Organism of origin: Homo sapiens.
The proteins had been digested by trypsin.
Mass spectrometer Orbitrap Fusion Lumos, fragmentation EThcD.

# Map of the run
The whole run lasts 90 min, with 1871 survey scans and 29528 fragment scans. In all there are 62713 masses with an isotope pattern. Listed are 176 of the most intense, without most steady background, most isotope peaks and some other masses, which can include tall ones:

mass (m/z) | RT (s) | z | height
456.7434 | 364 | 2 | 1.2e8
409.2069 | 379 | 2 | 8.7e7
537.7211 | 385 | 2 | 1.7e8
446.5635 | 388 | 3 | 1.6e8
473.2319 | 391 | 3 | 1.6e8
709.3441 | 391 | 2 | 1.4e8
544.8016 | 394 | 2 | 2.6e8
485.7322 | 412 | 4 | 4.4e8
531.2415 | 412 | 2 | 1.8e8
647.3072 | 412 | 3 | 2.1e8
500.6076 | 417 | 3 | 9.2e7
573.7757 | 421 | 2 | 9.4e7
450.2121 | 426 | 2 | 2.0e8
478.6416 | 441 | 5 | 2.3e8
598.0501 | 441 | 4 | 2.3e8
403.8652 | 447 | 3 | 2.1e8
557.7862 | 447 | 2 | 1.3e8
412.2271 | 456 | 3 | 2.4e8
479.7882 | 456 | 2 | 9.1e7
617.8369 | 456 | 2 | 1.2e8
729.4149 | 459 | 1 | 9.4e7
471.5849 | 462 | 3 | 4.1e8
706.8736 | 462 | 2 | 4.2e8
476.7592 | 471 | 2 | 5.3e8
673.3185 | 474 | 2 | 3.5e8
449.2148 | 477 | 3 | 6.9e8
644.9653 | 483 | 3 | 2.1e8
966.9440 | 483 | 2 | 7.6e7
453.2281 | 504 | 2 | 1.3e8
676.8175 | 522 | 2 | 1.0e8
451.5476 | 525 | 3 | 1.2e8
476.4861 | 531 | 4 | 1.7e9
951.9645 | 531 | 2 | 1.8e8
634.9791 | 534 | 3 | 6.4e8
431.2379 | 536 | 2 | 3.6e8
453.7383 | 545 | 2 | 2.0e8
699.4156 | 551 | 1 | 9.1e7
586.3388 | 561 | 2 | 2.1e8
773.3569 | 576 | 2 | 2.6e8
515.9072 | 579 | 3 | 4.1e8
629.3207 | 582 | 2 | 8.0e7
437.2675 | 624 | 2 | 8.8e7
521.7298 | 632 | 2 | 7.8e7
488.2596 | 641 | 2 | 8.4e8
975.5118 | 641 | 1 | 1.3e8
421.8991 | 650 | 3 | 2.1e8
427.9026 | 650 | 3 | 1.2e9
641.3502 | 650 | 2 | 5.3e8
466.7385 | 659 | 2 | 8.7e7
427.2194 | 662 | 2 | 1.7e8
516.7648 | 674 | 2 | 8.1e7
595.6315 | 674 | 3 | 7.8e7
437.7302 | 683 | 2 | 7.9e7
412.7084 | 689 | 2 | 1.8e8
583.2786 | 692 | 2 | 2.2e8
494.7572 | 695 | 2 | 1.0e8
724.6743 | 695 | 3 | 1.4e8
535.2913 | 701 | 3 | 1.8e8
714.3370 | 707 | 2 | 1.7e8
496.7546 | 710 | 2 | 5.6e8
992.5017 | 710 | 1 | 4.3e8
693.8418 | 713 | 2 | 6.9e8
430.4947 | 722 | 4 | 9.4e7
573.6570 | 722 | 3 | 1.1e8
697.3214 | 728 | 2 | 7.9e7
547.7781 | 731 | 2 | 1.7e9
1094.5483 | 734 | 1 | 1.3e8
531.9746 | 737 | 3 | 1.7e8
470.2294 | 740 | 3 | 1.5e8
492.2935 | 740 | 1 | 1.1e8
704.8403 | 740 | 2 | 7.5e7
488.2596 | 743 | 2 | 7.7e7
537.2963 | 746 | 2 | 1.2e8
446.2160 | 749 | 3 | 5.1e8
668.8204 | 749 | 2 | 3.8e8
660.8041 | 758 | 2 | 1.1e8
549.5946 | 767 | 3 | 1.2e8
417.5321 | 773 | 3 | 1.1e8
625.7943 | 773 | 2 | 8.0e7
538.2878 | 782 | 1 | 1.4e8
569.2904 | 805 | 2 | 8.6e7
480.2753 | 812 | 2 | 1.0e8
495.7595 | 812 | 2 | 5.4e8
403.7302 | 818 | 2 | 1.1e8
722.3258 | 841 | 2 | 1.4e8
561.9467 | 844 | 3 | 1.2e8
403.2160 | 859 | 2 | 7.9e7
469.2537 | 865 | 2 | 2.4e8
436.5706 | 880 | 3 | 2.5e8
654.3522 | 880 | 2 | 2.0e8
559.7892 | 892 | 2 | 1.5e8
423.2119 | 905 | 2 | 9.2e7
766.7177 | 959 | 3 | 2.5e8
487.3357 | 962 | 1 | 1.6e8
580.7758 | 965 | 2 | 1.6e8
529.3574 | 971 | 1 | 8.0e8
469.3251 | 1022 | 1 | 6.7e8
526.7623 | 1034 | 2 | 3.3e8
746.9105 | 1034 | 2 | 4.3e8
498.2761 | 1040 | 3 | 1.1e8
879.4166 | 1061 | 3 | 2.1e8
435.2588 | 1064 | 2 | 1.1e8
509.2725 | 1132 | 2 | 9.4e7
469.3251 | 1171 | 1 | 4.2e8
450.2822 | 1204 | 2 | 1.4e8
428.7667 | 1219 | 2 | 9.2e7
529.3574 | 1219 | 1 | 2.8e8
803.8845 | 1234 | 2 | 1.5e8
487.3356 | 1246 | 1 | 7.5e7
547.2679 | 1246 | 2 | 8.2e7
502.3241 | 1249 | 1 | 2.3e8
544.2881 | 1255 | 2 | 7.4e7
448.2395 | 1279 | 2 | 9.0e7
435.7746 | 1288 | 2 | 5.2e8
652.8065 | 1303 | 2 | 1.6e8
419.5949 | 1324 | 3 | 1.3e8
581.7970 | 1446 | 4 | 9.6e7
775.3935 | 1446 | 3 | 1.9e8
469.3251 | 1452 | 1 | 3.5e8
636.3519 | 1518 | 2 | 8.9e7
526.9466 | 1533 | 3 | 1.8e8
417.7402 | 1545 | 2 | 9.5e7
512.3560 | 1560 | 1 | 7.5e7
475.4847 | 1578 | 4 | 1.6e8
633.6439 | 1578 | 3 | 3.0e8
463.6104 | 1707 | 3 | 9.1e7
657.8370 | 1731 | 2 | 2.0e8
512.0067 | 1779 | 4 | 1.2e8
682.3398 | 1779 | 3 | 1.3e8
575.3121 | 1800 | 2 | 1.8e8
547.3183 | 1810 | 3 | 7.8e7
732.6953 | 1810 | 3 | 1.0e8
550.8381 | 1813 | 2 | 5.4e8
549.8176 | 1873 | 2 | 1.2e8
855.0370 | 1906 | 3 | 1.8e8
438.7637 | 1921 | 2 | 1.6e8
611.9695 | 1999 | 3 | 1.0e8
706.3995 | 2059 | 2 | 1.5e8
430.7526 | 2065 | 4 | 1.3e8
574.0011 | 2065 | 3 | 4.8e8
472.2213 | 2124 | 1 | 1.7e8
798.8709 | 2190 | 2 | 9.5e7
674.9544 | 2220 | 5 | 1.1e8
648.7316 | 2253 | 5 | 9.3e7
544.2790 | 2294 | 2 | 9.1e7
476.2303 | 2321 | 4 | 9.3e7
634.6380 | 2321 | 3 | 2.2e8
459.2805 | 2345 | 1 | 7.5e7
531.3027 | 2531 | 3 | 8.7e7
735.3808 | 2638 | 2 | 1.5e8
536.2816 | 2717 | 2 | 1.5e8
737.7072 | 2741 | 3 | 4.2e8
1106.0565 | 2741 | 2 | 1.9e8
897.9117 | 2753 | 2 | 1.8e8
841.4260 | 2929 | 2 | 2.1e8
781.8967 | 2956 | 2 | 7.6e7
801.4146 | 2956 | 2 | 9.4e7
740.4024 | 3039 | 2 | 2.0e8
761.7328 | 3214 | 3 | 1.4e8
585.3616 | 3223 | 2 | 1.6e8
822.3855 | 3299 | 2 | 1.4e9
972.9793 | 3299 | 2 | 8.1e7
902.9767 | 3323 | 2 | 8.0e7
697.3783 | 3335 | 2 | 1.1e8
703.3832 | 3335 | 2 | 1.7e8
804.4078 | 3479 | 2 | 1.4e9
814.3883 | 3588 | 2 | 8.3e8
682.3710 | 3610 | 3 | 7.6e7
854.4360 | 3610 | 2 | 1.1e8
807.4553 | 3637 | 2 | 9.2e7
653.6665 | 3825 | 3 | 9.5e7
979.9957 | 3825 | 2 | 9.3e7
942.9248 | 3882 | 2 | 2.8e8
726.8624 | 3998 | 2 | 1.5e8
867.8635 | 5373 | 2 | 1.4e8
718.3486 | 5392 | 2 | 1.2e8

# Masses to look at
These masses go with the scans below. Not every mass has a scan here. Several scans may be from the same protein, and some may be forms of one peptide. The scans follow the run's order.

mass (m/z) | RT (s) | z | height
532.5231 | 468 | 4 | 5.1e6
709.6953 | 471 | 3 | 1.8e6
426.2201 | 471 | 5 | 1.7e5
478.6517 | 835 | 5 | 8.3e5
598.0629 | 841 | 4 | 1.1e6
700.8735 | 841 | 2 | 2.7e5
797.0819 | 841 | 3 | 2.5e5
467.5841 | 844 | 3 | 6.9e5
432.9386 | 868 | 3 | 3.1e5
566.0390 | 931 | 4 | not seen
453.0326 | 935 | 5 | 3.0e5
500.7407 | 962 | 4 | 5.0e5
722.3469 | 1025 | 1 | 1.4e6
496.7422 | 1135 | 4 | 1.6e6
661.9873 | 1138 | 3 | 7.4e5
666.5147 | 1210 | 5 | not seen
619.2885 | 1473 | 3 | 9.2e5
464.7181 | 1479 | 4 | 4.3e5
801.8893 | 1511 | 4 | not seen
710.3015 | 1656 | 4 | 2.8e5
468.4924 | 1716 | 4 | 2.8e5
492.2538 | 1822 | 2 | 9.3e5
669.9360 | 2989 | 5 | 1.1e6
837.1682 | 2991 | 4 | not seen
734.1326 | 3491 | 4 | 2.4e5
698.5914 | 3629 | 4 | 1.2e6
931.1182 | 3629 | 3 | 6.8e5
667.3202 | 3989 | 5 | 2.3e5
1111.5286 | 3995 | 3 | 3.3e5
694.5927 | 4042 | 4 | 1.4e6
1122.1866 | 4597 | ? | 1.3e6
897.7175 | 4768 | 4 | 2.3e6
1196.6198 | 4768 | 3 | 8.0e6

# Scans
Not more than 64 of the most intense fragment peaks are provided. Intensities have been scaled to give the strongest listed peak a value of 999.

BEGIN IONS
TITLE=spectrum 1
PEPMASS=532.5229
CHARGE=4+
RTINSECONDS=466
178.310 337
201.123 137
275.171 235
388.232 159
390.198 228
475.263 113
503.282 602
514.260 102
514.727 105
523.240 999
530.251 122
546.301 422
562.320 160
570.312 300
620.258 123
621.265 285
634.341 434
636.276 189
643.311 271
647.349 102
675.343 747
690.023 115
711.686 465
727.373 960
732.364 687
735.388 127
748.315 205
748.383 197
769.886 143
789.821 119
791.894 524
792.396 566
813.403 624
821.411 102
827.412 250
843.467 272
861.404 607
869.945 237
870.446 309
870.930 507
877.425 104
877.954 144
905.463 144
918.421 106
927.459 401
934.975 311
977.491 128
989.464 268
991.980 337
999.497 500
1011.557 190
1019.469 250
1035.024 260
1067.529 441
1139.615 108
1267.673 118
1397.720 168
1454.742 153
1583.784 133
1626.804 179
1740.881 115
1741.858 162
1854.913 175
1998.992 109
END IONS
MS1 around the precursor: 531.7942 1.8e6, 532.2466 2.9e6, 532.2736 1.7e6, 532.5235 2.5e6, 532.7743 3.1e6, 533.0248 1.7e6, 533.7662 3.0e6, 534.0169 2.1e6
Peak identities: y5 at 562.320 | y7 at 748.383 | y8 at 877.425 | y15^2 at 821.411 | y16^2 at 877.954 | z3 at 388.232 | z4 at 475.263 | z5 at 546.301 | z6 at 675.343 | z7 at 732.364 | z8 at 861.404 | z9 at 989.464 | z12^2 at 643.311 | z15^2 at 813.403 | z16^2 at 869.945 | z17^2 at 927.459 | z18^2 at 991.980 | c2 at 275.171 | c3 at 390.198 | c4 at 503.282 | c7 at 843.467 | c9 at 1011.557 | c10 at 1139.615 | c10^2 at 570.312 | c11 at 1267.673 | c11^2 at 634.341 | c13^2 at 727.373 | c14^2 at 791.894 | c15^2 at 827.412 | c16^2 at 870.930 | c17^2 at 934.975 | c18^2 at 999.497 | z15+H at 1626.804 | z17+H at 1854.913 | int EDLR at 514.260 | c14^2 13C at 792.396 | z16^2 13C at 870.446
Assignment: KEDLRPSAPQQEGEASKEK
Probability correct: 99%
Could also be: none in contention

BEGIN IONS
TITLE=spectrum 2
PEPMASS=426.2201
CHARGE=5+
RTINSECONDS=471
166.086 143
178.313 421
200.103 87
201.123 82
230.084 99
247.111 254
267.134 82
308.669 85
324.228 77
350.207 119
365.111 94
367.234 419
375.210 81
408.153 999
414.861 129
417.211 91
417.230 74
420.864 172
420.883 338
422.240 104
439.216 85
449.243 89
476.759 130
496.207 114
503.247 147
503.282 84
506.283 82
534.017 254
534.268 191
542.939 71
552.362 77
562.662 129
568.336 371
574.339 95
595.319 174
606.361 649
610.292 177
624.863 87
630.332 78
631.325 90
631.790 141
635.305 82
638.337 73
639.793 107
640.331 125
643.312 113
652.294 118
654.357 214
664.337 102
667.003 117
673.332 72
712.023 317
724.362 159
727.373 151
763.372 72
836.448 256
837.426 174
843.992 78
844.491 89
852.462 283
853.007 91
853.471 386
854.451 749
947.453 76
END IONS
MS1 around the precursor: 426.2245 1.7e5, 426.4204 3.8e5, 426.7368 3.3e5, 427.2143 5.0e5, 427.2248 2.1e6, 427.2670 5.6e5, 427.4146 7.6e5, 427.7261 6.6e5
Same neutral mass as scan 1, at another charge and at about the same time. Recurring here: scan 1's c4, c13^2 and z12^2.
Peak identities: y8^2 at 439.216 | y9^2 at 503.247 | z12^2 at 643.312 | b8^2 at 449.243 | c4 at 503.282 | c7^2 at 422.240 | c9^2 at 506.283 | c13^2 at 727.373
Assignment: KEDLRPSAPQQEGEASKEK
Probability correct: 90%
Could also be: none in contention

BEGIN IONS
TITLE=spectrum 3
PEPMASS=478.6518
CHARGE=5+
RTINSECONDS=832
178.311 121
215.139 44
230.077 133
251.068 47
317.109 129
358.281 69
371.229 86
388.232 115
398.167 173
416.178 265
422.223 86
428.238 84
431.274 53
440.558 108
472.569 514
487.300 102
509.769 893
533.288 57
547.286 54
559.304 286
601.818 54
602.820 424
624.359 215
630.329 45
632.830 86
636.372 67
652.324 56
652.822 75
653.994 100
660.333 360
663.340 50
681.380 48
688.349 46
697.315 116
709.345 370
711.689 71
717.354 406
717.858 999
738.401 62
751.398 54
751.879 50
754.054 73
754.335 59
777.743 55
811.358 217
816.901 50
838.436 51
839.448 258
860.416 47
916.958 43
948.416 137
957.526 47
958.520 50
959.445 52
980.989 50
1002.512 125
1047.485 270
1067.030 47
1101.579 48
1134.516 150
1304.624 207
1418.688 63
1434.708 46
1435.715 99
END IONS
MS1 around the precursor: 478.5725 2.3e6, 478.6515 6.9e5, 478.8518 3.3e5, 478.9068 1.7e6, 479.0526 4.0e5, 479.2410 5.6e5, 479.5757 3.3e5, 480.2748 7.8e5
Peak identities: y10^2 at 602.820 | z4 at 431.274 | z11^2 at 663.340 | z14^3 at 547.286 | c3 at 358.281 | c5 at 636.372 | c6 at 751.398 | c7 at 838.436 | c9^2 at 533.288 | c10^2 at 601.818 | c12^2 at 751.879 | c16^3 at 653.994 | c19^3 at 754.054
Assignment: KLVDYDSARHHYESLQTAKK
Probability correct: 99%
Could also be: none in contention

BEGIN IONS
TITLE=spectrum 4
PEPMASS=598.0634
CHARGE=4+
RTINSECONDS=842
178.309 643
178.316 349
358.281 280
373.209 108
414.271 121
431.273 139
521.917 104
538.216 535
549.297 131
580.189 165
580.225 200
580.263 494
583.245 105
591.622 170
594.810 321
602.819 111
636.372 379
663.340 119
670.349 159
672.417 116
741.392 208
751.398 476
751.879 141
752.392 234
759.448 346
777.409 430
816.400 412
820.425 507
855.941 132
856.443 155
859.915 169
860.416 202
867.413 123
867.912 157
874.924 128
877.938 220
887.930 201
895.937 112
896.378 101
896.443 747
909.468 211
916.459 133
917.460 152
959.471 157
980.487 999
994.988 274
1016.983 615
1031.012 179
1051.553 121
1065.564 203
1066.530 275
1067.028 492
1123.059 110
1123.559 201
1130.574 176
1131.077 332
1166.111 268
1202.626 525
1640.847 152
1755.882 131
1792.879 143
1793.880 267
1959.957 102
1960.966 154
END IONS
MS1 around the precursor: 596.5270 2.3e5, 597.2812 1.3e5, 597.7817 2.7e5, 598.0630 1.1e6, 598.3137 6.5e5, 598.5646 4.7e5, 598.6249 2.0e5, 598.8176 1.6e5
The same neutral mass as scan 3, in a different charge state and at about the same time. The peaks in common include scan 3's c3, c5, c6, c12^2, y10^2, z4 and z11^2.
Peak identities: y10^2 at 602.819 | y19^2 at 1131.077 | z4 at 431.273 | z6 at 672.417 | z7 at 759.448 | z9 at 1051.553 | z10^2 at 594.810 | z11^2 at 663.340 | z12^2 at 741.392 | z14^2 at 820.425 | z15^2 at 877.938 | z16^2 at 959.471 | z17^2 at 1016.983 | z19^2 at 1123.059 | c3 at 358.281 | c5 at 636.372 | c6 at 751.398 | c8 at 909.468 | c9 at 1065.564 | c10 at 1202.626 | c11^2 at 670.349 | c12^2 at 751.879 | c13^2 at 816.400 | c14^2 at 859.915 | c15^2 at 916.459 | c16 at 1959.957 | c16^2 at 980.487 | c17^2 at 1031.012 | c18^2 at 1066.530 | c19^2 at 1130.574 | z14+H at 1640.847 | z15+H at 1755.882 | c14^2 13C at 860.416 | c18^2 13C at 1067.028 | z19^2 13C at 1123.559 | c16 13C at 1960.966
Assignment: KLVDYDSARHHYESLQTAKK
Probability correct: 99%
Could also be: none in contention

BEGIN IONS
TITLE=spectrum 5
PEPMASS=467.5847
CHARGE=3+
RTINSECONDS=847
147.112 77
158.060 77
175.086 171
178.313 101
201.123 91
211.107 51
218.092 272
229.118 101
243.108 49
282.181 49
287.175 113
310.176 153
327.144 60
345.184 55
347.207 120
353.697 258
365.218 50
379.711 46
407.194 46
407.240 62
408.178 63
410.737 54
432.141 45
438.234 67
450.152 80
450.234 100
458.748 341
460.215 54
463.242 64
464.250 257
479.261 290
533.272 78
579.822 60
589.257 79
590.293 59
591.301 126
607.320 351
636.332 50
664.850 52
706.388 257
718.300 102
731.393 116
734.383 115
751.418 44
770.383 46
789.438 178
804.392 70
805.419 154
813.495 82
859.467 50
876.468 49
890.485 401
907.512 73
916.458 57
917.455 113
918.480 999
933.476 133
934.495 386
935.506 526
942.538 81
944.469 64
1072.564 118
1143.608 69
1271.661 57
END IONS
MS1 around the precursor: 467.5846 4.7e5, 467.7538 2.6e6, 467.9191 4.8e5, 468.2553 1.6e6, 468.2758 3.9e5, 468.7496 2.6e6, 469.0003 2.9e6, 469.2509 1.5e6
Peak identities: y1 at 147.112 | y10^2 at 579.822 | z7 at 813.495 | z8 at 942.538 | b2 at 243.108 | c4 at 460.215 | c5 at 589.257 | c6 at 718.300 | c8 at 944.469 | c9 at 1072.564 | c10 at 1143.608 | c11 at 1271.661 | c11^2 at 636.332
Assignment: NQAEEELIKAQK
Probability correct: 90%
Could also be: none in contention

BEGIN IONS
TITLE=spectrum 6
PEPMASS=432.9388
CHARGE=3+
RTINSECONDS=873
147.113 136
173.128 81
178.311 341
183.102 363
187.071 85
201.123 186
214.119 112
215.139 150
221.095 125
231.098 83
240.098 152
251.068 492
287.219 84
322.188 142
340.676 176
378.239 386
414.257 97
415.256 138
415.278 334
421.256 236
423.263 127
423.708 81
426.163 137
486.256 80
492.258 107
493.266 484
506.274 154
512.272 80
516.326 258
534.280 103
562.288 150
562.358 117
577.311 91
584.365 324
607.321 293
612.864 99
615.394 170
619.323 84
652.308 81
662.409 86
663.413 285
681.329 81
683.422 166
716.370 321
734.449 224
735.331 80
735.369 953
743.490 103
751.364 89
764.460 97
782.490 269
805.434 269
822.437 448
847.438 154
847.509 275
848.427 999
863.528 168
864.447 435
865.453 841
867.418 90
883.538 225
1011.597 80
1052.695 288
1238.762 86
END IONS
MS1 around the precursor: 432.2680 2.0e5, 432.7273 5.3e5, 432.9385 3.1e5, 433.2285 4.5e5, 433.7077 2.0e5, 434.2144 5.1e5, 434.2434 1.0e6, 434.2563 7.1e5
Peak identities: y1 at 147.113 | z6 at 683.422 | z7 at 782.490 | z8 at 883.538 | z9 at 1011.597 | c2 at 287.219 | c3 at 415.278 | c4 at 516.326 | c5 at 615.394 | c6 at 743.490 | c9 at 1052.695 | c10^2 at 584.365
Assignment: RLQTVKLPVDK
Probability correct: 99%
Could also be: none in contention

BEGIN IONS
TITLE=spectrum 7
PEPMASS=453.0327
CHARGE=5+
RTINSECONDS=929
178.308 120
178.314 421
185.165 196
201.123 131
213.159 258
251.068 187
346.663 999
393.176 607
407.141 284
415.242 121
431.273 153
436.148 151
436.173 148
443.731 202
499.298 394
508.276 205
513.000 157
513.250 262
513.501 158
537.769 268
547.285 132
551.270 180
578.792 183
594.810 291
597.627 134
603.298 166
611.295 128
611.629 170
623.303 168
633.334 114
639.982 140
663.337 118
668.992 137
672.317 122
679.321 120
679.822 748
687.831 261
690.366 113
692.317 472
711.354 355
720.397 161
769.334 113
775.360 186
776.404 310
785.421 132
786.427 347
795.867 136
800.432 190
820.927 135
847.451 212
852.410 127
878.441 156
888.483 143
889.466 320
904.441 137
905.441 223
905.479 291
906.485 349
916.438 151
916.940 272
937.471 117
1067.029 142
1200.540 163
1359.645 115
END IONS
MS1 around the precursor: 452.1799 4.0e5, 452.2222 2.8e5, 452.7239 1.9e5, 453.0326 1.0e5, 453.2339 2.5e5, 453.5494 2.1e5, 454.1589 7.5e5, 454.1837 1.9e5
Against scan 3, the neutral mass is about 128.10 Da lighter. Recurring here: that scan's z4, z11^2 and z14^3. Moved by the same mass, divided by the ion's charge: that scan's c5 to 508.276 (c4 here), c6 to 623.303 (c5 here), c10^2 to 537.769 (c9^2 here), c12^2 to 687.831 (c11^2 here), c16^3 to 611.295 (c15^3 here).
Peak identities: z4 at 431.273 | z8 at 888.483 | z10^2 at 594.810 | z11^2 at 663.337 | z14^3 at 547.285 | z16^3 at 639.982 | b2 at 213.159 | b11^2 at 679.321 | c4 at 508.276 | c5 at 623.303 | c8 at 937.471 | c9^2 at 537.769 | c11^2 at 687.831 | c13^2 at 795.867 | c14^2 at 852.410 | c15^2 at 916.438 | c15^3 at 611.295 | c18^3 at 711.354 | y13-NH3^2 at 776.404 | a2 at 185.165 | c15^3 13C at 611.629 | c15^2 13C at 916.940
Assignment: LVDYDSARHHYESLQTAKK
Probability correct: 99%
Could also be: none in contention

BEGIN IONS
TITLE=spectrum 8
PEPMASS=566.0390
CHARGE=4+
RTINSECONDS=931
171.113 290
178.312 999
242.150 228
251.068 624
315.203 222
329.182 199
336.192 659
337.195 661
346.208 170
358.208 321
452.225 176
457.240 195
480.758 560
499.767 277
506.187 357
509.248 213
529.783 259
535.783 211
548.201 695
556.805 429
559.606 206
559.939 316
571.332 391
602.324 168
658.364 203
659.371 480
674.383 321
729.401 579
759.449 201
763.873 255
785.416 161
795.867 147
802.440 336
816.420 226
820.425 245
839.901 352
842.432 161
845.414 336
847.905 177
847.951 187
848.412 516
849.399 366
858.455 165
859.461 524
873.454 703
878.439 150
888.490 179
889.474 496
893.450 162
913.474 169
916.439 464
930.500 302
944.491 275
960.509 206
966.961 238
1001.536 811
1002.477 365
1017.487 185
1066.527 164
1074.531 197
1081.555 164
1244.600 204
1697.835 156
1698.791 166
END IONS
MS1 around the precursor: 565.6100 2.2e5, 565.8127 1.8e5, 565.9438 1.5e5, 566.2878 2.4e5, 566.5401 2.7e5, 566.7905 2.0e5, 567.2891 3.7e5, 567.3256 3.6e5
Same neutral mass as scan 7, at another charge and at about the same time. The peaks in common include scan 7's c13^2, c15^2 and z8.
Peak identities: z7 at 759.449 | z8 at 888.490 | z14^2 at 820.425 | c9 at 1074.531 | c13^2 at 795.867 | c15^2 at 916.439 | c16^2 at 966.961 | c17^2 at 1002.477 | c18^2 at 1066.527
Assignment: LVDYDSARHHYESLQTAKK
Probability correct: 90%
Could also be: none in contention

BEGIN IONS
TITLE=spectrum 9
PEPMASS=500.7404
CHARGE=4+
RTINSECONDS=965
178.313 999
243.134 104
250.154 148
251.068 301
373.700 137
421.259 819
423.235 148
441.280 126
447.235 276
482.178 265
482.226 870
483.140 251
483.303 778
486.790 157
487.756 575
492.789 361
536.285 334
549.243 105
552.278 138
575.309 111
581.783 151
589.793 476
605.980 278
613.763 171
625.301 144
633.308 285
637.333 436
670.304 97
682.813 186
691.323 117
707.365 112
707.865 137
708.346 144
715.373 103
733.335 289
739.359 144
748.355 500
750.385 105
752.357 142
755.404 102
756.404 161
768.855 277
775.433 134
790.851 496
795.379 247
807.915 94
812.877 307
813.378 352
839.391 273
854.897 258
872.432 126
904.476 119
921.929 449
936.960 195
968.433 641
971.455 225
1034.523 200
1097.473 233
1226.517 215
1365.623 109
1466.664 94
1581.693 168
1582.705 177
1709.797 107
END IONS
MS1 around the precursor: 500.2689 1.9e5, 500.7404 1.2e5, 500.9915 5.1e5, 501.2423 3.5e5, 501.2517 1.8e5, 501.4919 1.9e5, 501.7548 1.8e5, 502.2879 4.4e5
Peak identities: y9^2 at 589.793 | y10^2 at 633.308 | z6 at 775.433 | z7 at 904.476 | z9^2 at 581.783 | z10^2 at 625.301 | z11^2 at 682.813 | z12^2 at 733.335 | z13^2 at 790.851 | z14^2 at 854.897 | c3 at 421.259 | c4 at 536.285 | c5 at 637.333 | c6 at 752.357 | c7 at 839.391 | c8 at 968.433 | c9 at 1097.473 | c9^2 at 549.243 | c10 at 1226.517 | c10^2 at 613.763 | c11^2 at 670.304 | c12^2 at 748.355 | c13^2 at 812.877 | c15^2 at 921.929 | z8+H at 1034.523 | z11+H at 1365.623 | z12+H at 1466.664 | z13+H at 1581.693 | z14+H at 1709.797 | int EI at 243.134 | c13^2 13C at 813.378 | z13+H 13C at 1582.705
Assignment: KM(ox)KDTDSEEEIREAFR
Probability correct: 99%
Could also be: none in contention

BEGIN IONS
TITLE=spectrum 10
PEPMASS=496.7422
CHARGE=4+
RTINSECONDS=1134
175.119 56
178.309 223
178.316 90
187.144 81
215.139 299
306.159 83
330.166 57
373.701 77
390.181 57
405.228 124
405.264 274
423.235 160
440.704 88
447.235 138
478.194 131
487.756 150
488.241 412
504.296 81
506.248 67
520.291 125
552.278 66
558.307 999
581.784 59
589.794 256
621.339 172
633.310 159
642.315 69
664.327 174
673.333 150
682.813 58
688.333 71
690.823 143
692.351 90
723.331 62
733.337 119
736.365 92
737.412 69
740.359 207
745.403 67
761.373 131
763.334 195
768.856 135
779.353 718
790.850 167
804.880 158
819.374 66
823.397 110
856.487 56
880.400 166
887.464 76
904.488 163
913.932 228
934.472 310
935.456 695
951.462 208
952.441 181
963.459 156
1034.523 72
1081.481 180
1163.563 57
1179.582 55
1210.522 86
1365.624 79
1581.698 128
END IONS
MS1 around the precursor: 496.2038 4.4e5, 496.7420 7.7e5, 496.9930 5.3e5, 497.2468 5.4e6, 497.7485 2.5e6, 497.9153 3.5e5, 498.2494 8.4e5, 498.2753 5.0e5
Relative to scan 9, the neutral mass is about 15.99 Da lighter. Recurring here: that scan's y9^2, y10^2, z9^2, z11^2, z12^2 and z13^2. Shifted by that mass: that scan's c3 to 405.264, c4 to 520.291, c5 to 621.339, c6 to 736.365, c7 to 823.397.
Peak identities: y1 at 175.119 | y9^2 at 589.794 | y10^2 at 633.310 | y11^2 at 690.823 | z4 at 506.248 | z9^2 at 581.784 | z11^2 at 682.813 | z12^2 at 733.337 | z13^2 at 790.850 | c3 at 405.264 | c4 at 520.291 | c5 at 621.339 | c6 at 736.365 | c7 at 823.397 | c8 at 952.441 | c9 at 1081.481 | c10 at 1210.522 | c12^2 at 740.359 | c13^2 at 804.880 | c15^2 at 913.932 | z8+H at 1034.523 | z9+H at 1163.563 | z11+H at 1365.624 | z13+H at 1581.698 | b12-NH3^2 at 723.331
Assignment: KMKDTDSEEEIREAFR
Probability correct: 99%
Could also be: none in contention
Likely also present: LTDC(cam)VVMR, charge 2, m/z 497.25; its peaks: b2 at 215.139 | y2 at 306.159 | b3 at 330.166 | y3 at 405.228 | y4 at 504.296 | y5 at 664.327 | b6 at 688.333 | y6 at 779.353 | b7 at 819.374 | y7 at 880.400

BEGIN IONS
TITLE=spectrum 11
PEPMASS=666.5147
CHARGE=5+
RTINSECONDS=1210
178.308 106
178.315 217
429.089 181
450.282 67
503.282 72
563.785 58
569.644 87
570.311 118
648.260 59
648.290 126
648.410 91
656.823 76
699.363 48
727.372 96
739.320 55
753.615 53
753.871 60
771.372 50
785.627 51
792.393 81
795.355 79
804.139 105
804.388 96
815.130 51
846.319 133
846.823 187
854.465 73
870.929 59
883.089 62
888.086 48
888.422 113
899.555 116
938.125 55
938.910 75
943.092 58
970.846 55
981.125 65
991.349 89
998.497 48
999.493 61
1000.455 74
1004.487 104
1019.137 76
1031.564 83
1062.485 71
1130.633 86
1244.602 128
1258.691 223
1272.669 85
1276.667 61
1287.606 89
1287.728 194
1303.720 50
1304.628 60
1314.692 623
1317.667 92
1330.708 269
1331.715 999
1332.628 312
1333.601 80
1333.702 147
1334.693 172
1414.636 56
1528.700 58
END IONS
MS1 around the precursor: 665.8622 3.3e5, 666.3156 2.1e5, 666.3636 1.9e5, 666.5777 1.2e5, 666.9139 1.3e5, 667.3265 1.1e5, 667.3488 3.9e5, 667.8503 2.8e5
Compared with scan 1, this peptide measures about 1201.47 Da heavier. The peaks in common include scan 1's c4, c10^2, c13^2, c16^2 and c18^2.
Peak identities: y14^2 at 739.320 | z15^2 at 795.355 | z18^2 at 938.910 | z27^3 at 943.092 | z29^3 at 1019.137 | c4 at 503.282 | c10^2 at 570.311 | c13^2 at 727.372 | c16^2 at 870.929 | c18^2 at 999.493 | c25^3 at 938.125 | c27^3 at 1004.487
Assignment: KEDLRPSAPQQEGEASKEKEEVAEEAQSGGD
Probability correct: 90%
Could also be: none in contention

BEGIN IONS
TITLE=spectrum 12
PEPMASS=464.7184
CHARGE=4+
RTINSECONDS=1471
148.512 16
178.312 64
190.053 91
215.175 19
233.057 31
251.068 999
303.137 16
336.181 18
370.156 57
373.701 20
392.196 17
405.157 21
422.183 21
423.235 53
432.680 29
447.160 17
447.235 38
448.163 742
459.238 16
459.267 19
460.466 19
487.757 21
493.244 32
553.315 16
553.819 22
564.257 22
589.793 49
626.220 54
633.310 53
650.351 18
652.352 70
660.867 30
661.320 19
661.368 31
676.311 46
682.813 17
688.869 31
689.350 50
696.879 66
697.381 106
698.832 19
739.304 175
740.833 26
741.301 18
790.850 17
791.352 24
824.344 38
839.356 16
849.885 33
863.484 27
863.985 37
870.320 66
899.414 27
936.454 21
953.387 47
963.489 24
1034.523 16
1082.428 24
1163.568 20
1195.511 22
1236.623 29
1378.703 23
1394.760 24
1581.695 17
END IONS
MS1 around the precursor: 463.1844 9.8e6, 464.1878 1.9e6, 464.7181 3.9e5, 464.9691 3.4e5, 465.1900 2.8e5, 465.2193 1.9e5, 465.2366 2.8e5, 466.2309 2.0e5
Against scan 10, the neutral mass is about 128.10 Da lighter. Shared peaks include scan 10's y9^2, y10^2, z11^2 and z13^2. Moved by the same mass: that scan's c4 to 392.196 (c3 here), c5 to 493.244 (c4 here), c8 to 824.344 (c7 here), c9 to 953.387 (c8 here), c10 to 1082.428 (c9 here).
Peak identities: y9^2 at 589.793 | y10^2 at 633.310 | z11^2 at 682.813 | z13^2 at 790.850 | c3 at 392.196 | c4 at 493.244 | c7 at 824.344 | c8 at 953.387 | c9 at 1082.428 | c10 at 1195.511 | c11^2 at 676.311 | c12^2 at 740.833 | c14^2 at 849.885 | z8+H at 1034.523 | z9+H at 1163.568 | z13+H at 1581.695 | prec-NH3^4 at 460.466 | z13^2 13C at 791.352
Assignment: MKDTDSEEEIREAFR
Probability correct: 90%
Could also be: none in contention

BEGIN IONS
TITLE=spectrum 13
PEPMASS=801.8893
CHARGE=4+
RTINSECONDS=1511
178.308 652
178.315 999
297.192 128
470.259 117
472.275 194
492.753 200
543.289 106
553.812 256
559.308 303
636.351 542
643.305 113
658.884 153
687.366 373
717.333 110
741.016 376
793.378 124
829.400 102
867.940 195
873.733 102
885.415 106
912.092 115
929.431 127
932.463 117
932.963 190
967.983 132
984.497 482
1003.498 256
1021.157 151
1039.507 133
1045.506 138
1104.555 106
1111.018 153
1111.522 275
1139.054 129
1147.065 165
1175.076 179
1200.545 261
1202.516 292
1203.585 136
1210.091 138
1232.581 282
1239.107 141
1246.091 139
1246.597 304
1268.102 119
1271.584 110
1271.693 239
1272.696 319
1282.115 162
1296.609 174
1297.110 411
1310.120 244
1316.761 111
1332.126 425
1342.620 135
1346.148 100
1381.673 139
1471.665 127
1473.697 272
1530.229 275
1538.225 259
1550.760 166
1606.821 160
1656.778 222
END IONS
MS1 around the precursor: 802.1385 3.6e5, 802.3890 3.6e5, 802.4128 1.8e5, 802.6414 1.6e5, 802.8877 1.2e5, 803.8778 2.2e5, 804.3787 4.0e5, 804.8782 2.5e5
Peak identities: y4 at 472.275 | y5 at 559.308 | y7 at 687.366 | y10 at 984.497 | y10^2 at 492.753 | y25^2 at 1147.065 | z5 at 543.289 | z11 at 1039.507 | z19^2 at 867.940 | z20^2 at 932.463 | z21^2 at 967.983 | z22^2 at 1003.498 | z25^2 at 1139.054 | z27^2 at 1210.091 | z29^2 at 1282.115 | z31^2 at 1346.148 | z32^2 at 1381.673 | z35^2 at 1530.229 | b26^2 at 1111.018 | c7 at 643.305 | c11 at 929.431 | c14 at 1200.545 | c15 at 1271.584 | c16 at 1342.620 | c17 at 1471.665 | c19 at 1656.778 | c28^2 at 1232.581 | c29^2 at 1268.102 | c30^2 at 1296.609 | c31^2 at 1332.126 | y30-NH3^2 at 1310.120 | z17+H at 1550.760 | z20^2 13C at 932.963 | b26^2 13C at 1111.522 | c30^2 13C at 1297.110
Assignment: EEPAAAGSGAASPSAAEKGEPAAAAAPEAGASPVEK
Probability correct: 99%
Could also be: none in contention

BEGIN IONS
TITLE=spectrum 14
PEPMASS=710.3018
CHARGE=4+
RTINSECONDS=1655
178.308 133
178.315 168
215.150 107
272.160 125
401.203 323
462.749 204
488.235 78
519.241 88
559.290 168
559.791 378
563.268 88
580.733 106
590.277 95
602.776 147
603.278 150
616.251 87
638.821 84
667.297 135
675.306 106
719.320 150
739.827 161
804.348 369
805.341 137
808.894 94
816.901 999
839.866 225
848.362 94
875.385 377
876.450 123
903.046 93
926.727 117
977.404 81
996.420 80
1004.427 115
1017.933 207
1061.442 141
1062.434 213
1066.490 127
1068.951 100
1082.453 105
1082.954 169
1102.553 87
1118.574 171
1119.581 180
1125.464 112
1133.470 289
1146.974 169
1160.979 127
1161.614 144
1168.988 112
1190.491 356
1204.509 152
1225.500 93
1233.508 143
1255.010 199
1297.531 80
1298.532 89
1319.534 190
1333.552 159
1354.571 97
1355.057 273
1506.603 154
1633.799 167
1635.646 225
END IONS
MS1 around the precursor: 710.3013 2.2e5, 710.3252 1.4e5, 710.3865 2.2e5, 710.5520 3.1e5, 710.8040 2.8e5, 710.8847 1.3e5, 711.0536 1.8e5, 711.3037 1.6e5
Peak identities: y5 at 563.268 | y12^2 at 675.306 | y13^2 at 739.827 | y14^2 at 804.348 | y15^2 at 839.866 | y16^2 at 875.385 | y18^2 at 1004.427 | y19^2 at 1068.951 | y20^2 at 1133.470 | y21^2 at 1168.988 | y22^2 at 1233.508 | z11^2 at 602.776 | z12^2 at 667.297 | z18^2 at 996.420 | z20^2 at 1125.464 | z21^2 at 1160.979 | z22^2 at 1225.500 | z24^3 at 903.046 | b10^2 at 580.733 | b11^2 at 616.251 | c4 at 519.241 | c5 at 590.277 | c6 at 719.320 | c7 at 848.362 | c8 at 977.404 | c13 at 1506.603 | c14 at 1635.646 | c18^2 at 1017.933 | c19^2 at 1082.453 | c20^2 at 1146.974 | c21^2 at 1190.491 | c22^2 at 1255.010 | c23^2 at 1319.534 | c24^2 at 1355.057 | z11^2 13C at 603.278 | c19^2 13C at 1082.954
Assignment: DKEEAEEEEAAEEEEAAKEESEEAK
Probability correct: 99%
Could also be: none in contention

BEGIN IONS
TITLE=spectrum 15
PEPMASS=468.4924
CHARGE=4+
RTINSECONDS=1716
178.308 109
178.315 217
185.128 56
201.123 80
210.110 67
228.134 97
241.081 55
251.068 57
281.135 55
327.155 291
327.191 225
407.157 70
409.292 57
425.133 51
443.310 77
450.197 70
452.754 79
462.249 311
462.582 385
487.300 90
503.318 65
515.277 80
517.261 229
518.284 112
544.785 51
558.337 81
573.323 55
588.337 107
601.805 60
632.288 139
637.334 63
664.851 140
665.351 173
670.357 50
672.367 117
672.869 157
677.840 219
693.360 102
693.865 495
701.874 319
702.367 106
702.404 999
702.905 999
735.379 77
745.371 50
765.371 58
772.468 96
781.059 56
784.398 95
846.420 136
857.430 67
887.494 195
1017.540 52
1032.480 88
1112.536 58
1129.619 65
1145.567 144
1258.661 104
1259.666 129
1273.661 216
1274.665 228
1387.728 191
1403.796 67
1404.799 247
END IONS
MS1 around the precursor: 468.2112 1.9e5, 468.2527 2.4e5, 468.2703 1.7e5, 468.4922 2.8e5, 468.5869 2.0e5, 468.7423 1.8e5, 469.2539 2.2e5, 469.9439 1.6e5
Peak identities: y8^2 at 452.754 | z4 at 518.284 | z10^2 at 544.785 | z11^2 at 601.805 | b2 at 228.134 | c5 at 670.357 | c6 at 784.398 | c10 at 1112.536 | c12^2 at 677.840 | c15^2 at 857.430
Assignment: INVYYNEAAGNKYVPR
Probability correct: 90%
Could also be: none in contention

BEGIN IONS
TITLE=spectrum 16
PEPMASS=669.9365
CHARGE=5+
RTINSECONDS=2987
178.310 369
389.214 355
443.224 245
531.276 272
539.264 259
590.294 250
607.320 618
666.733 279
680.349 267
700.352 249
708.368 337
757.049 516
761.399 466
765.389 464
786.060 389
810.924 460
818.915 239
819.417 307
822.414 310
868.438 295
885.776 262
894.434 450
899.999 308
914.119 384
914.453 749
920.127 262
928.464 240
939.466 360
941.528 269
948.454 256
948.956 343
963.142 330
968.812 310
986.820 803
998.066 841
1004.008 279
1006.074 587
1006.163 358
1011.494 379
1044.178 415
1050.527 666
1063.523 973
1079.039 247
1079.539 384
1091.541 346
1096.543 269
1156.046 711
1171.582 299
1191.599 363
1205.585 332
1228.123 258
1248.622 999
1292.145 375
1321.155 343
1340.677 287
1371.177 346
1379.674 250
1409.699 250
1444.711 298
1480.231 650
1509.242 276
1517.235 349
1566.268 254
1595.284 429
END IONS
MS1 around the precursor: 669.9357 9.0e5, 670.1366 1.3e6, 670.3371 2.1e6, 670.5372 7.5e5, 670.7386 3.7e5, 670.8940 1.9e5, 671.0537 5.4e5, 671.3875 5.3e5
Peak identities: y20^3 at 757.049 | y21^3 at 786.060 | y24^3 at 885.776 | z4 at 531.276 | z18^3 at 700.352 | z25^3 at 914.119 | z26^3 at 963.142 | z27^3 at 986.820 | b5 at 443.224 | b6 at 590.294 | c4 at 389.214 | c6 at 607.320 | c7 at 708.368 | c8 at 765.389 | c9 at 894.434 | c12 at 1191.599 | c13 at 1248.622 | c14 at 1379.674 | c16^2 at 810.924 | c17^2 at 868.438 | c18^2 at 948.454 | c22^2 at 1156.046 | c23^2 at 1205.585 | c27^3 at 939.466 | c29^3 at 1011.494 | c30^3 at 1063.523 | z25^3 13C at 914.453 | c18^2 13C at 948.956
Assignment: VTNGAFTGEISPGMIKDC(cam)GATWVVLGHSERR
Probability correct: 99%
Could also be: none in contention

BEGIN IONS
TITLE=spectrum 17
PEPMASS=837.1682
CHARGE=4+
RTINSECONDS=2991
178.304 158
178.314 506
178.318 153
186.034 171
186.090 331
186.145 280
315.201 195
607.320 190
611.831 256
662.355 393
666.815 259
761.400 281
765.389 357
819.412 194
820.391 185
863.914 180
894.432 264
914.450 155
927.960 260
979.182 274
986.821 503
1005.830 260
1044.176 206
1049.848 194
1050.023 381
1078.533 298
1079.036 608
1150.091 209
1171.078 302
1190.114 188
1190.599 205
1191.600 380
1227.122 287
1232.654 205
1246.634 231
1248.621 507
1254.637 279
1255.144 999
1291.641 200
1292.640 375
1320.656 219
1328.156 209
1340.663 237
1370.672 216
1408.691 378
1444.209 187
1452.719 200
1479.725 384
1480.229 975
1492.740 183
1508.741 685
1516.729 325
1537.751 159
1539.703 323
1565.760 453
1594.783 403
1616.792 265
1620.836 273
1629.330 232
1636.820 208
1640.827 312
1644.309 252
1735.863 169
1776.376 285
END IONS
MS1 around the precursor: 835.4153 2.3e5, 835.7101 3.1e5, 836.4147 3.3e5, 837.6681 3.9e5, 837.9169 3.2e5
Same neutral mass as scan 16, at another charge and at about the same time. The peaks in common include scan 16's c6, c8, c9, c12, c13 and z27^3.
Peak identities: y24^2 at 1328.156 | z2 at 315.201 | z10^2 at 611.831 | z11^2 at 662.355 | z15^2 at 863.914 | z16^2 at 927.960 | z18^2 at 1050.023 | z19^2 at 1078.533 | z22^2 at 1227.122 | z23^2 at 1291.641 | z25^2 at 1370.672 | z26^2 at 1444.209 | z27^2 at 1479.725 | z27^3 at 986.821 | c6 at 607.320 | c8 at 765.389 | c9 at 894.432 | c12 at 1191.600 | c13 at 1248.621 | c15 at 1492.740 | c16 at 1620.836 | c17 at 1735.863 | c27^2 at 1408.691 | c29^2 at 1516.729 | c30^2 at 1594.783 | c12-H at 1190.599 | z19^2 13C at 1079.036 | z27^2 13C at 1480.229
Assignment: VTNGAFTGEISPGMIKDC(cam)GATWVVLGHSERR
Probability correct: 99%
Could also be: none in contention

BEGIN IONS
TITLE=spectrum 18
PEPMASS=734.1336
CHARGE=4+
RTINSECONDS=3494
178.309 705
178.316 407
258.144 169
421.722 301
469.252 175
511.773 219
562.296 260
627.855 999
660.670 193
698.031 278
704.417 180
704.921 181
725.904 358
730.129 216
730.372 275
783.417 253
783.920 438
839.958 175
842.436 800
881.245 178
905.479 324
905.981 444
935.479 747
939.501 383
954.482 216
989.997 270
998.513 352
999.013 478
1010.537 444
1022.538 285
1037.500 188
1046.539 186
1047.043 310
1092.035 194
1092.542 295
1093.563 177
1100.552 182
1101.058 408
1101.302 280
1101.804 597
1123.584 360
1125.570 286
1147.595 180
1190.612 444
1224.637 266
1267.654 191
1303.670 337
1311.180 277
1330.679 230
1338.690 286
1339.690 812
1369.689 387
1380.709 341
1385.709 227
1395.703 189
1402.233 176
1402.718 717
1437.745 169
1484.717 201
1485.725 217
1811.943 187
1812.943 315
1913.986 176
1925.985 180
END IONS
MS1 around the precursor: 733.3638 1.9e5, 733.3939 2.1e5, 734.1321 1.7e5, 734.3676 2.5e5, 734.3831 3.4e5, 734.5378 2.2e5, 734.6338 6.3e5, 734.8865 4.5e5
Peak identities: y9 at 842.436 | y9^2 at 421.722 | y14 at 1385.709 | y26^2 at 1338.690 | z10 at 939.501 | z11 at 1010.537 | z12 at 1125.570 | z14 at 1369.689 | z15 at 1484.717 | z18 at 1811.943 | z26^2 at 1330.679 | b2 at 258.144 | b17^2 at 954.482 | b18^2 at 989.997 | b19^2 at 1046.539 | b19^3 at 698.031 | c4 at 469.252 | c9 at 1022.538 | c9^2 at 511.773 | c10 at 1123.584 | c10^2 at 562.296 | c11 at 1224.637 | c13^2 at 725.904 | c14^2 at 783.417 | c15^2 at 839.958 | c16^2 at 905.479 | c18^2 at 998.513 | c22^2 at 1190.612 | c24^2 at 1267.654 | c27^2 at 1402.718 | c27^3 at 935.479 | z8+H at 730.372 | z15+H at 1485.725 | z18+H at 1812.943 | z19+H at 1913.986 | b12-NH3 at 1303.670 | c14^2 13C at 783.920 | c16^2 13C at 905.981 | c18^2 13C at 999.013 | b19^2 13C at 1047.043
Assignment: KEHGSLPQQTTLLDLMDALPSSGPAAQK
Probability correct: 99%
Could also be: none in contention

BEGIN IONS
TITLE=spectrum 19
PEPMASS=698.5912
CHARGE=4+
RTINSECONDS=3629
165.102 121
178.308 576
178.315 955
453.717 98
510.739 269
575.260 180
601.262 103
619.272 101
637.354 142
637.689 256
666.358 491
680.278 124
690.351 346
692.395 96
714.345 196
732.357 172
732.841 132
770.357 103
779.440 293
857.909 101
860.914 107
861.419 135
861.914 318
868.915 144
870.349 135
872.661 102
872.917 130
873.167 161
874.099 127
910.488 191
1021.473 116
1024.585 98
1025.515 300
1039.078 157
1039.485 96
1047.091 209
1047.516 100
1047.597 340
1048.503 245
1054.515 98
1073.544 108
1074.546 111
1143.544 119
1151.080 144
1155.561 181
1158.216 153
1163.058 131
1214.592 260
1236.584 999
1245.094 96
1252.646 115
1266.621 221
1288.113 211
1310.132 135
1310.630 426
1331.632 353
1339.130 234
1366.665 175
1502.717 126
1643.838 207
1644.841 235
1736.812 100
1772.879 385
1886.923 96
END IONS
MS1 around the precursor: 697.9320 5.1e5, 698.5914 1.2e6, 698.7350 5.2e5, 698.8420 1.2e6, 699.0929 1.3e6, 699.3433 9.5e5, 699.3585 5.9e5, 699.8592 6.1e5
Peak identities: y12^2 at 732.841 | y20^2 at 1163.058 | z7^2 at 453.717 | z8^2 at 510.739 | z9^2 at 575.260 | z18^2 at 1048.503 | z21^2 at 1236.584 | z22^2 at 1310.132 | b10 at 1143.544 | c9 at 1073.544 | c15 at 1643.838 | c16 at 1772.879 | c17 at 1886.923 | c21^2 at 1214.592 | c22^2 at 1288.113 | c23^2 at 1331.632 | z8+H at 1021.473 | b9-NH3 at 1039.485 | b12-NH3 at 1310.630 | b13-H2O at 1366.665 | c9 13C at 1074.546 | c15 13C at 1644.841
Assignment: VGFYVNTFQSIAGLEENFHKEM(ox)SK
Probability correct: 99%
Could also be: none in contention

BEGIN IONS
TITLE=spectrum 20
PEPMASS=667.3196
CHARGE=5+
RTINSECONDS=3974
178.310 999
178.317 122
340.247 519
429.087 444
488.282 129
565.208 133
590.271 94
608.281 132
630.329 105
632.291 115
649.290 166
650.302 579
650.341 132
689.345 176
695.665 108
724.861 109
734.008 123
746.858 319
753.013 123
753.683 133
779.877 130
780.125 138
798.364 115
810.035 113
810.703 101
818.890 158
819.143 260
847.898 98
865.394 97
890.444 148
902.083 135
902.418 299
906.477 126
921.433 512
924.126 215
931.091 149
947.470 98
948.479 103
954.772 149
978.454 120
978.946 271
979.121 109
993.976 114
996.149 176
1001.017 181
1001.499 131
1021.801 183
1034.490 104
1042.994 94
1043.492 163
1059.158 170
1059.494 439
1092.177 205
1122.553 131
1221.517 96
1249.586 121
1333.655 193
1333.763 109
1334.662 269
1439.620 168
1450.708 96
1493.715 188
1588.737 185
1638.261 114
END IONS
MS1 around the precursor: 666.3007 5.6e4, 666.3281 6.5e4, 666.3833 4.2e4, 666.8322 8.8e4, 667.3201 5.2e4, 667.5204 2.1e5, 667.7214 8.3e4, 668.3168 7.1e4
Peak identities: y4 at 488.282 | z6 at 630.329 | z8 at 906.477 | z12 at 1249.586 | z13^2 at 689.345 | z14^2 at 746.858 | c5 at 565.208 | c10 at 1221.517 | c12 at 1439.620 | c13^2 at 798.364 | c14^2 at 847.898 | c15^2 at 921.433 | c16^2 at 978.946 | c17^2 at 1042.994 | c17^3 at 695.665 | c18^3 at 734.008 | c19^3 at 753.013 | c21^3 at 810.035 | c23^3 at 902.083 | c24^3 at 931.091 | c25^3 at 954.772 | c26^3 at 978.454 | c28^3 at 1059.158 | y17-NH3^2 at 947.470 | z14+H at 1493.715 | c23^3 13C at 902.418 | c17^2 13C at 1043.492 | c28^3 13C at 1059.494
Assignment: DTDSEEEIREAFRVFDKDGNGYISAAELR
Probability correct: 99%
Could also be: none in contention

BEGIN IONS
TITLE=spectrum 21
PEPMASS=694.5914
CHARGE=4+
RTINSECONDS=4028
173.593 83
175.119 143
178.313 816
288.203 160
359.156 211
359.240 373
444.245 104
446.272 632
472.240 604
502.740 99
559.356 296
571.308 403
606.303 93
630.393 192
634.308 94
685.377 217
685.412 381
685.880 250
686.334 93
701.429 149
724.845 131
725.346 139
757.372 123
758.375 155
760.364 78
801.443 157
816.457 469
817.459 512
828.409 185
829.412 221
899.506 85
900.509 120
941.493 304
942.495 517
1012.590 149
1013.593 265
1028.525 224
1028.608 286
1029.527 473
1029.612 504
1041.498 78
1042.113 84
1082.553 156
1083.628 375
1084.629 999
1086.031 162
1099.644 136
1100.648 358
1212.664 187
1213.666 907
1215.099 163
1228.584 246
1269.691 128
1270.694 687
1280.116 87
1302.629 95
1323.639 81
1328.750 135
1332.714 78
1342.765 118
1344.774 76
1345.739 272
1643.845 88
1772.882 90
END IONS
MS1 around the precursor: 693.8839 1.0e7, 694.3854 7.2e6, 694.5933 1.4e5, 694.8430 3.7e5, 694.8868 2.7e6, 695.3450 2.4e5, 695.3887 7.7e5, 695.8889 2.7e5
Compared with scan 19, this peptide measures about 16.00 Da lighter. Recurring here: scan 19's c15 and c16. Shifted by that mass, divided by the ion's charge: that scan's c22^2 to 1280.116, c23^2 to 1323.639, y12^2 to 724.845, z8^2 to 502.740, z21^2 to 1228.584.
Peak identities: y12^2 at 724.845 | y13^2 at 760.364 | z5 at 606.303 | z8^2 at 502.740 | z21^2 at 1228.584 | c15 at 1643.845 | c16 at 1772.882 | c19^2 at 1086.031 | c22^2 at 1280.116 | c23^2 at 1323.639 | y12^2 13C at 725.346
Assignment: VGFYVNTFQSIAGLEENFHKEMSK
Probability correct: 90%
Could also be: none in contention
Likely also present: TGEAIVDAALSALR, charge 2, m/z 693.89; its peaks: y1 at 175.119 | y2 at 288.203 | b4 at 359.156 | y3 at 359.240 | y4 at 446.272 | b5 at 472.240 | y5 at 559.356 | b6 at 571.308 | y6 at 630.393 | b7 at 686.334 | y7 at 701.429 | b8 at 757.372 | y8 at 816.457 | b9 at 828.409 | b10 at 941.493 | b11 at 1028.525 | y10 at 1028.608 | y11 at 1099.644

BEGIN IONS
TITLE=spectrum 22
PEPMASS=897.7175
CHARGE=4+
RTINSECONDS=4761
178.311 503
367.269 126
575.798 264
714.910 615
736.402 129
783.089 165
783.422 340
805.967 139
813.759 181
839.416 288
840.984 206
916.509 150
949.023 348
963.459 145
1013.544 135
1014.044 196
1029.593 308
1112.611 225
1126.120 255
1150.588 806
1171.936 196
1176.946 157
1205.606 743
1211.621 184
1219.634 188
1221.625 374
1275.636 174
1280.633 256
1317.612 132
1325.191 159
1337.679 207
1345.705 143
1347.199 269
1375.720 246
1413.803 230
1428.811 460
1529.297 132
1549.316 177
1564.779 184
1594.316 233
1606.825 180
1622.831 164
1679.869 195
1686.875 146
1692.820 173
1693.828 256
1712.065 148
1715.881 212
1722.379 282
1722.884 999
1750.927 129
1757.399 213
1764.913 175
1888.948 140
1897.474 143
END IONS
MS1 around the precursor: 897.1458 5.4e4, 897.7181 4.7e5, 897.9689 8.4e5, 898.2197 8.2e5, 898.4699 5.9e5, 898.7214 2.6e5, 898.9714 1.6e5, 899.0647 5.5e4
Peak identities: y10 at 1150.588 | y10^2 at 575.798 | y11 at 1221.625 | y32^2 at 1686.875 | z7 at 839.416 | z11 at 1205.606 | z15 at 1692.820 | z24^2 at 1280.633 | z29^2 at 1529.297 | z33^2 at 1722.379 | b24^2 at 1219.634 | c9 at 916.509 | c10 at 1029.593 | c14 at 1413.803 | c17^2 at 840.984 | c19^2 at 949.023 | c20^2 at 1013.544 | c22^2 at 1112.611 | c26^2 at 1325.191 | c27^2 at 1375.720 | c30^2 at 1549.316 | c31^2 at 1606.825 | c33^2 at 1715.881 | z14+H at 1564.779 | z15+H at 1693.828 | c20^2 13C at 1014.044 | z33^2 13C at 1722.884
Assignment: QSLGELIGTLNAAKVPADTEVVC(cam)APPTAYIDFAR
Probability correct: 99%
Could also be: none in contention

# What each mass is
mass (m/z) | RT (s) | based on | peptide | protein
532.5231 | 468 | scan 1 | KEDLRPSAPQQEGEASKEK | SNCG
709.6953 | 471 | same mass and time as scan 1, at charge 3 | KEDLRPSAPQQEGEASKEK | SNCG
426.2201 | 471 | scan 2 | KEDLRPSAPQQEGEASKEK | SNCG
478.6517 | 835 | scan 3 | KLVDYDSARHHYESLQTAKK | BIN1
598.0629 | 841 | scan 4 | KLVDYDSARHHYESLQTAKK | BIN1
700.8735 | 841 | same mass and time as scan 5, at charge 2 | NQAEEELIKAQK | BIN1
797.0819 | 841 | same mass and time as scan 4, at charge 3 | KLVDYDSARHHYESLQTAKK | BIN1
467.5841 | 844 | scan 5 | NQAEEELIKAQK | BIN1
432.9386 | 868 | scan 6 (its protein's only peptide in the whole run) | RLQTVKLPVDK | RGN (rests on one peptide)
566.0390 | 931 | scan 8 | LVDYDSARHHYESLQTAKK | BIN1
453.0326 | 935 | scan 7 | LVDYDSARHHYESLQTAKK | BIN1
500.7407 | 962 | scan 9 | KM(ox)KDTDSEEEIREAFR | CALM1
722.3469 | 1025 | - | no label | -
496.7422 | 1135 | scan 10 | KMKDTDSEEEIREAFR | CALM1
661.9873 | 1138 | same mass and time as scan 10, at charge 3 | KMKDTDSEEEIREAFR | CALM1
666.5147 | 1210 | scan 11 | KEDLRPSAPQQEGEASKEKEEVAEEAQSGGD | SNCG
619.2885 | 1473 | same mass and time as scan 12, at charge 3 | MKDTDSEEEIREAFR | CALM1
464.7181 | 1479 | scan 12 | MKDTDSEEEIREAFR | CALM1
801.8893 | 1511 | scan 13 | EEPAAAGSGAASPSAAEKGEPAAAAAPEAGASPVEK | MARCKS
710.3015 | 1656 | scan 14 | DKEEAEEEEAAEEEEAAKEESEEAK | NEFL
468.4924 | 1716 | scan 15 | INVYYNEAAGNKYVPR | TUBB2A
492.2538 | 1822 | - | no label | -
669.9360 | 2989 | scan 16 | VTNGAFTGEISPGMIKDC(cam)GATWVVLGHSERR | TPI1
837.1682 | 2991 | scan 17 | VTNGAFTGEISPGMIKDC(cam)GATWVVLGHSERR | TPI1
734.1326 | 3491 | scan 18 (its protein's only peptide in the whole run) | KEHGSLPQQTTLLDLMDALPSSGPAAQK | EPN2 (rests on one peptide)
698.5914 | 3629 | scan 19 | VGFYVNTFQSIAGLEENFHKEM(ox)SK | BIN1
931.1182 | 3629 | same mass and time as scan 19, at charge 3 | VGFYVNTFQSIAGLEENFHKEM(ox)SK | BIN1
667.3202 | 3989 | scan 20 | DTDSEEEIREAFRVFDKDGNGYISAAELR | CALM1
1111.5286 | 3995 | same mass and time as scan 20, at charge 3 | DTDSEEEIREAFRVFDKDGNGYISAAELR | CALM1
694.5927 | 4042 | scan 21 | VGFYVNTFQSIAGLEENFHKEMSK | BIN1
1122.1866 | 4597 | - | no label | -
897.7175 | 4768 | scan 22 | QSLGELIGTLNAAKVPADTEVVC(cam)APPTAYIDFAR | TPI1
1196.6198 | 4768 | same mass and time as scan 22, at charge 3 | QSLGELIGTLNAAKVPADTEVVC(cam)APPTAYIDFAR | TPI1

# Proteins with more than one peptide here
- Scans 1, 2 and 11: 2 peptides of Gamma-synuclein (SNCG, O76070). These scans cover residues 97-127 of its 127 residues.
- Scans 3, 4, 5, 7, 8, 19 and 21: 4 peptides of Myc box-dependent-interacting protein 1 (BIN1, O00499). These scans cover residues 146-165, 203-214 and 235-258 of its 593 residues.
- Scans 9, 10, 12 and 20: 3 peptides of Calmodulin-1 (CALM1, P0DP23). These scans cover residues 76-107 of its 149 residues.
- Scans 16, 17 and 22: 2 peptides of Triosephosphate isomerase (TPI1, P60174). These scans cover residues 20-53 and 70-100 of its 249 residues.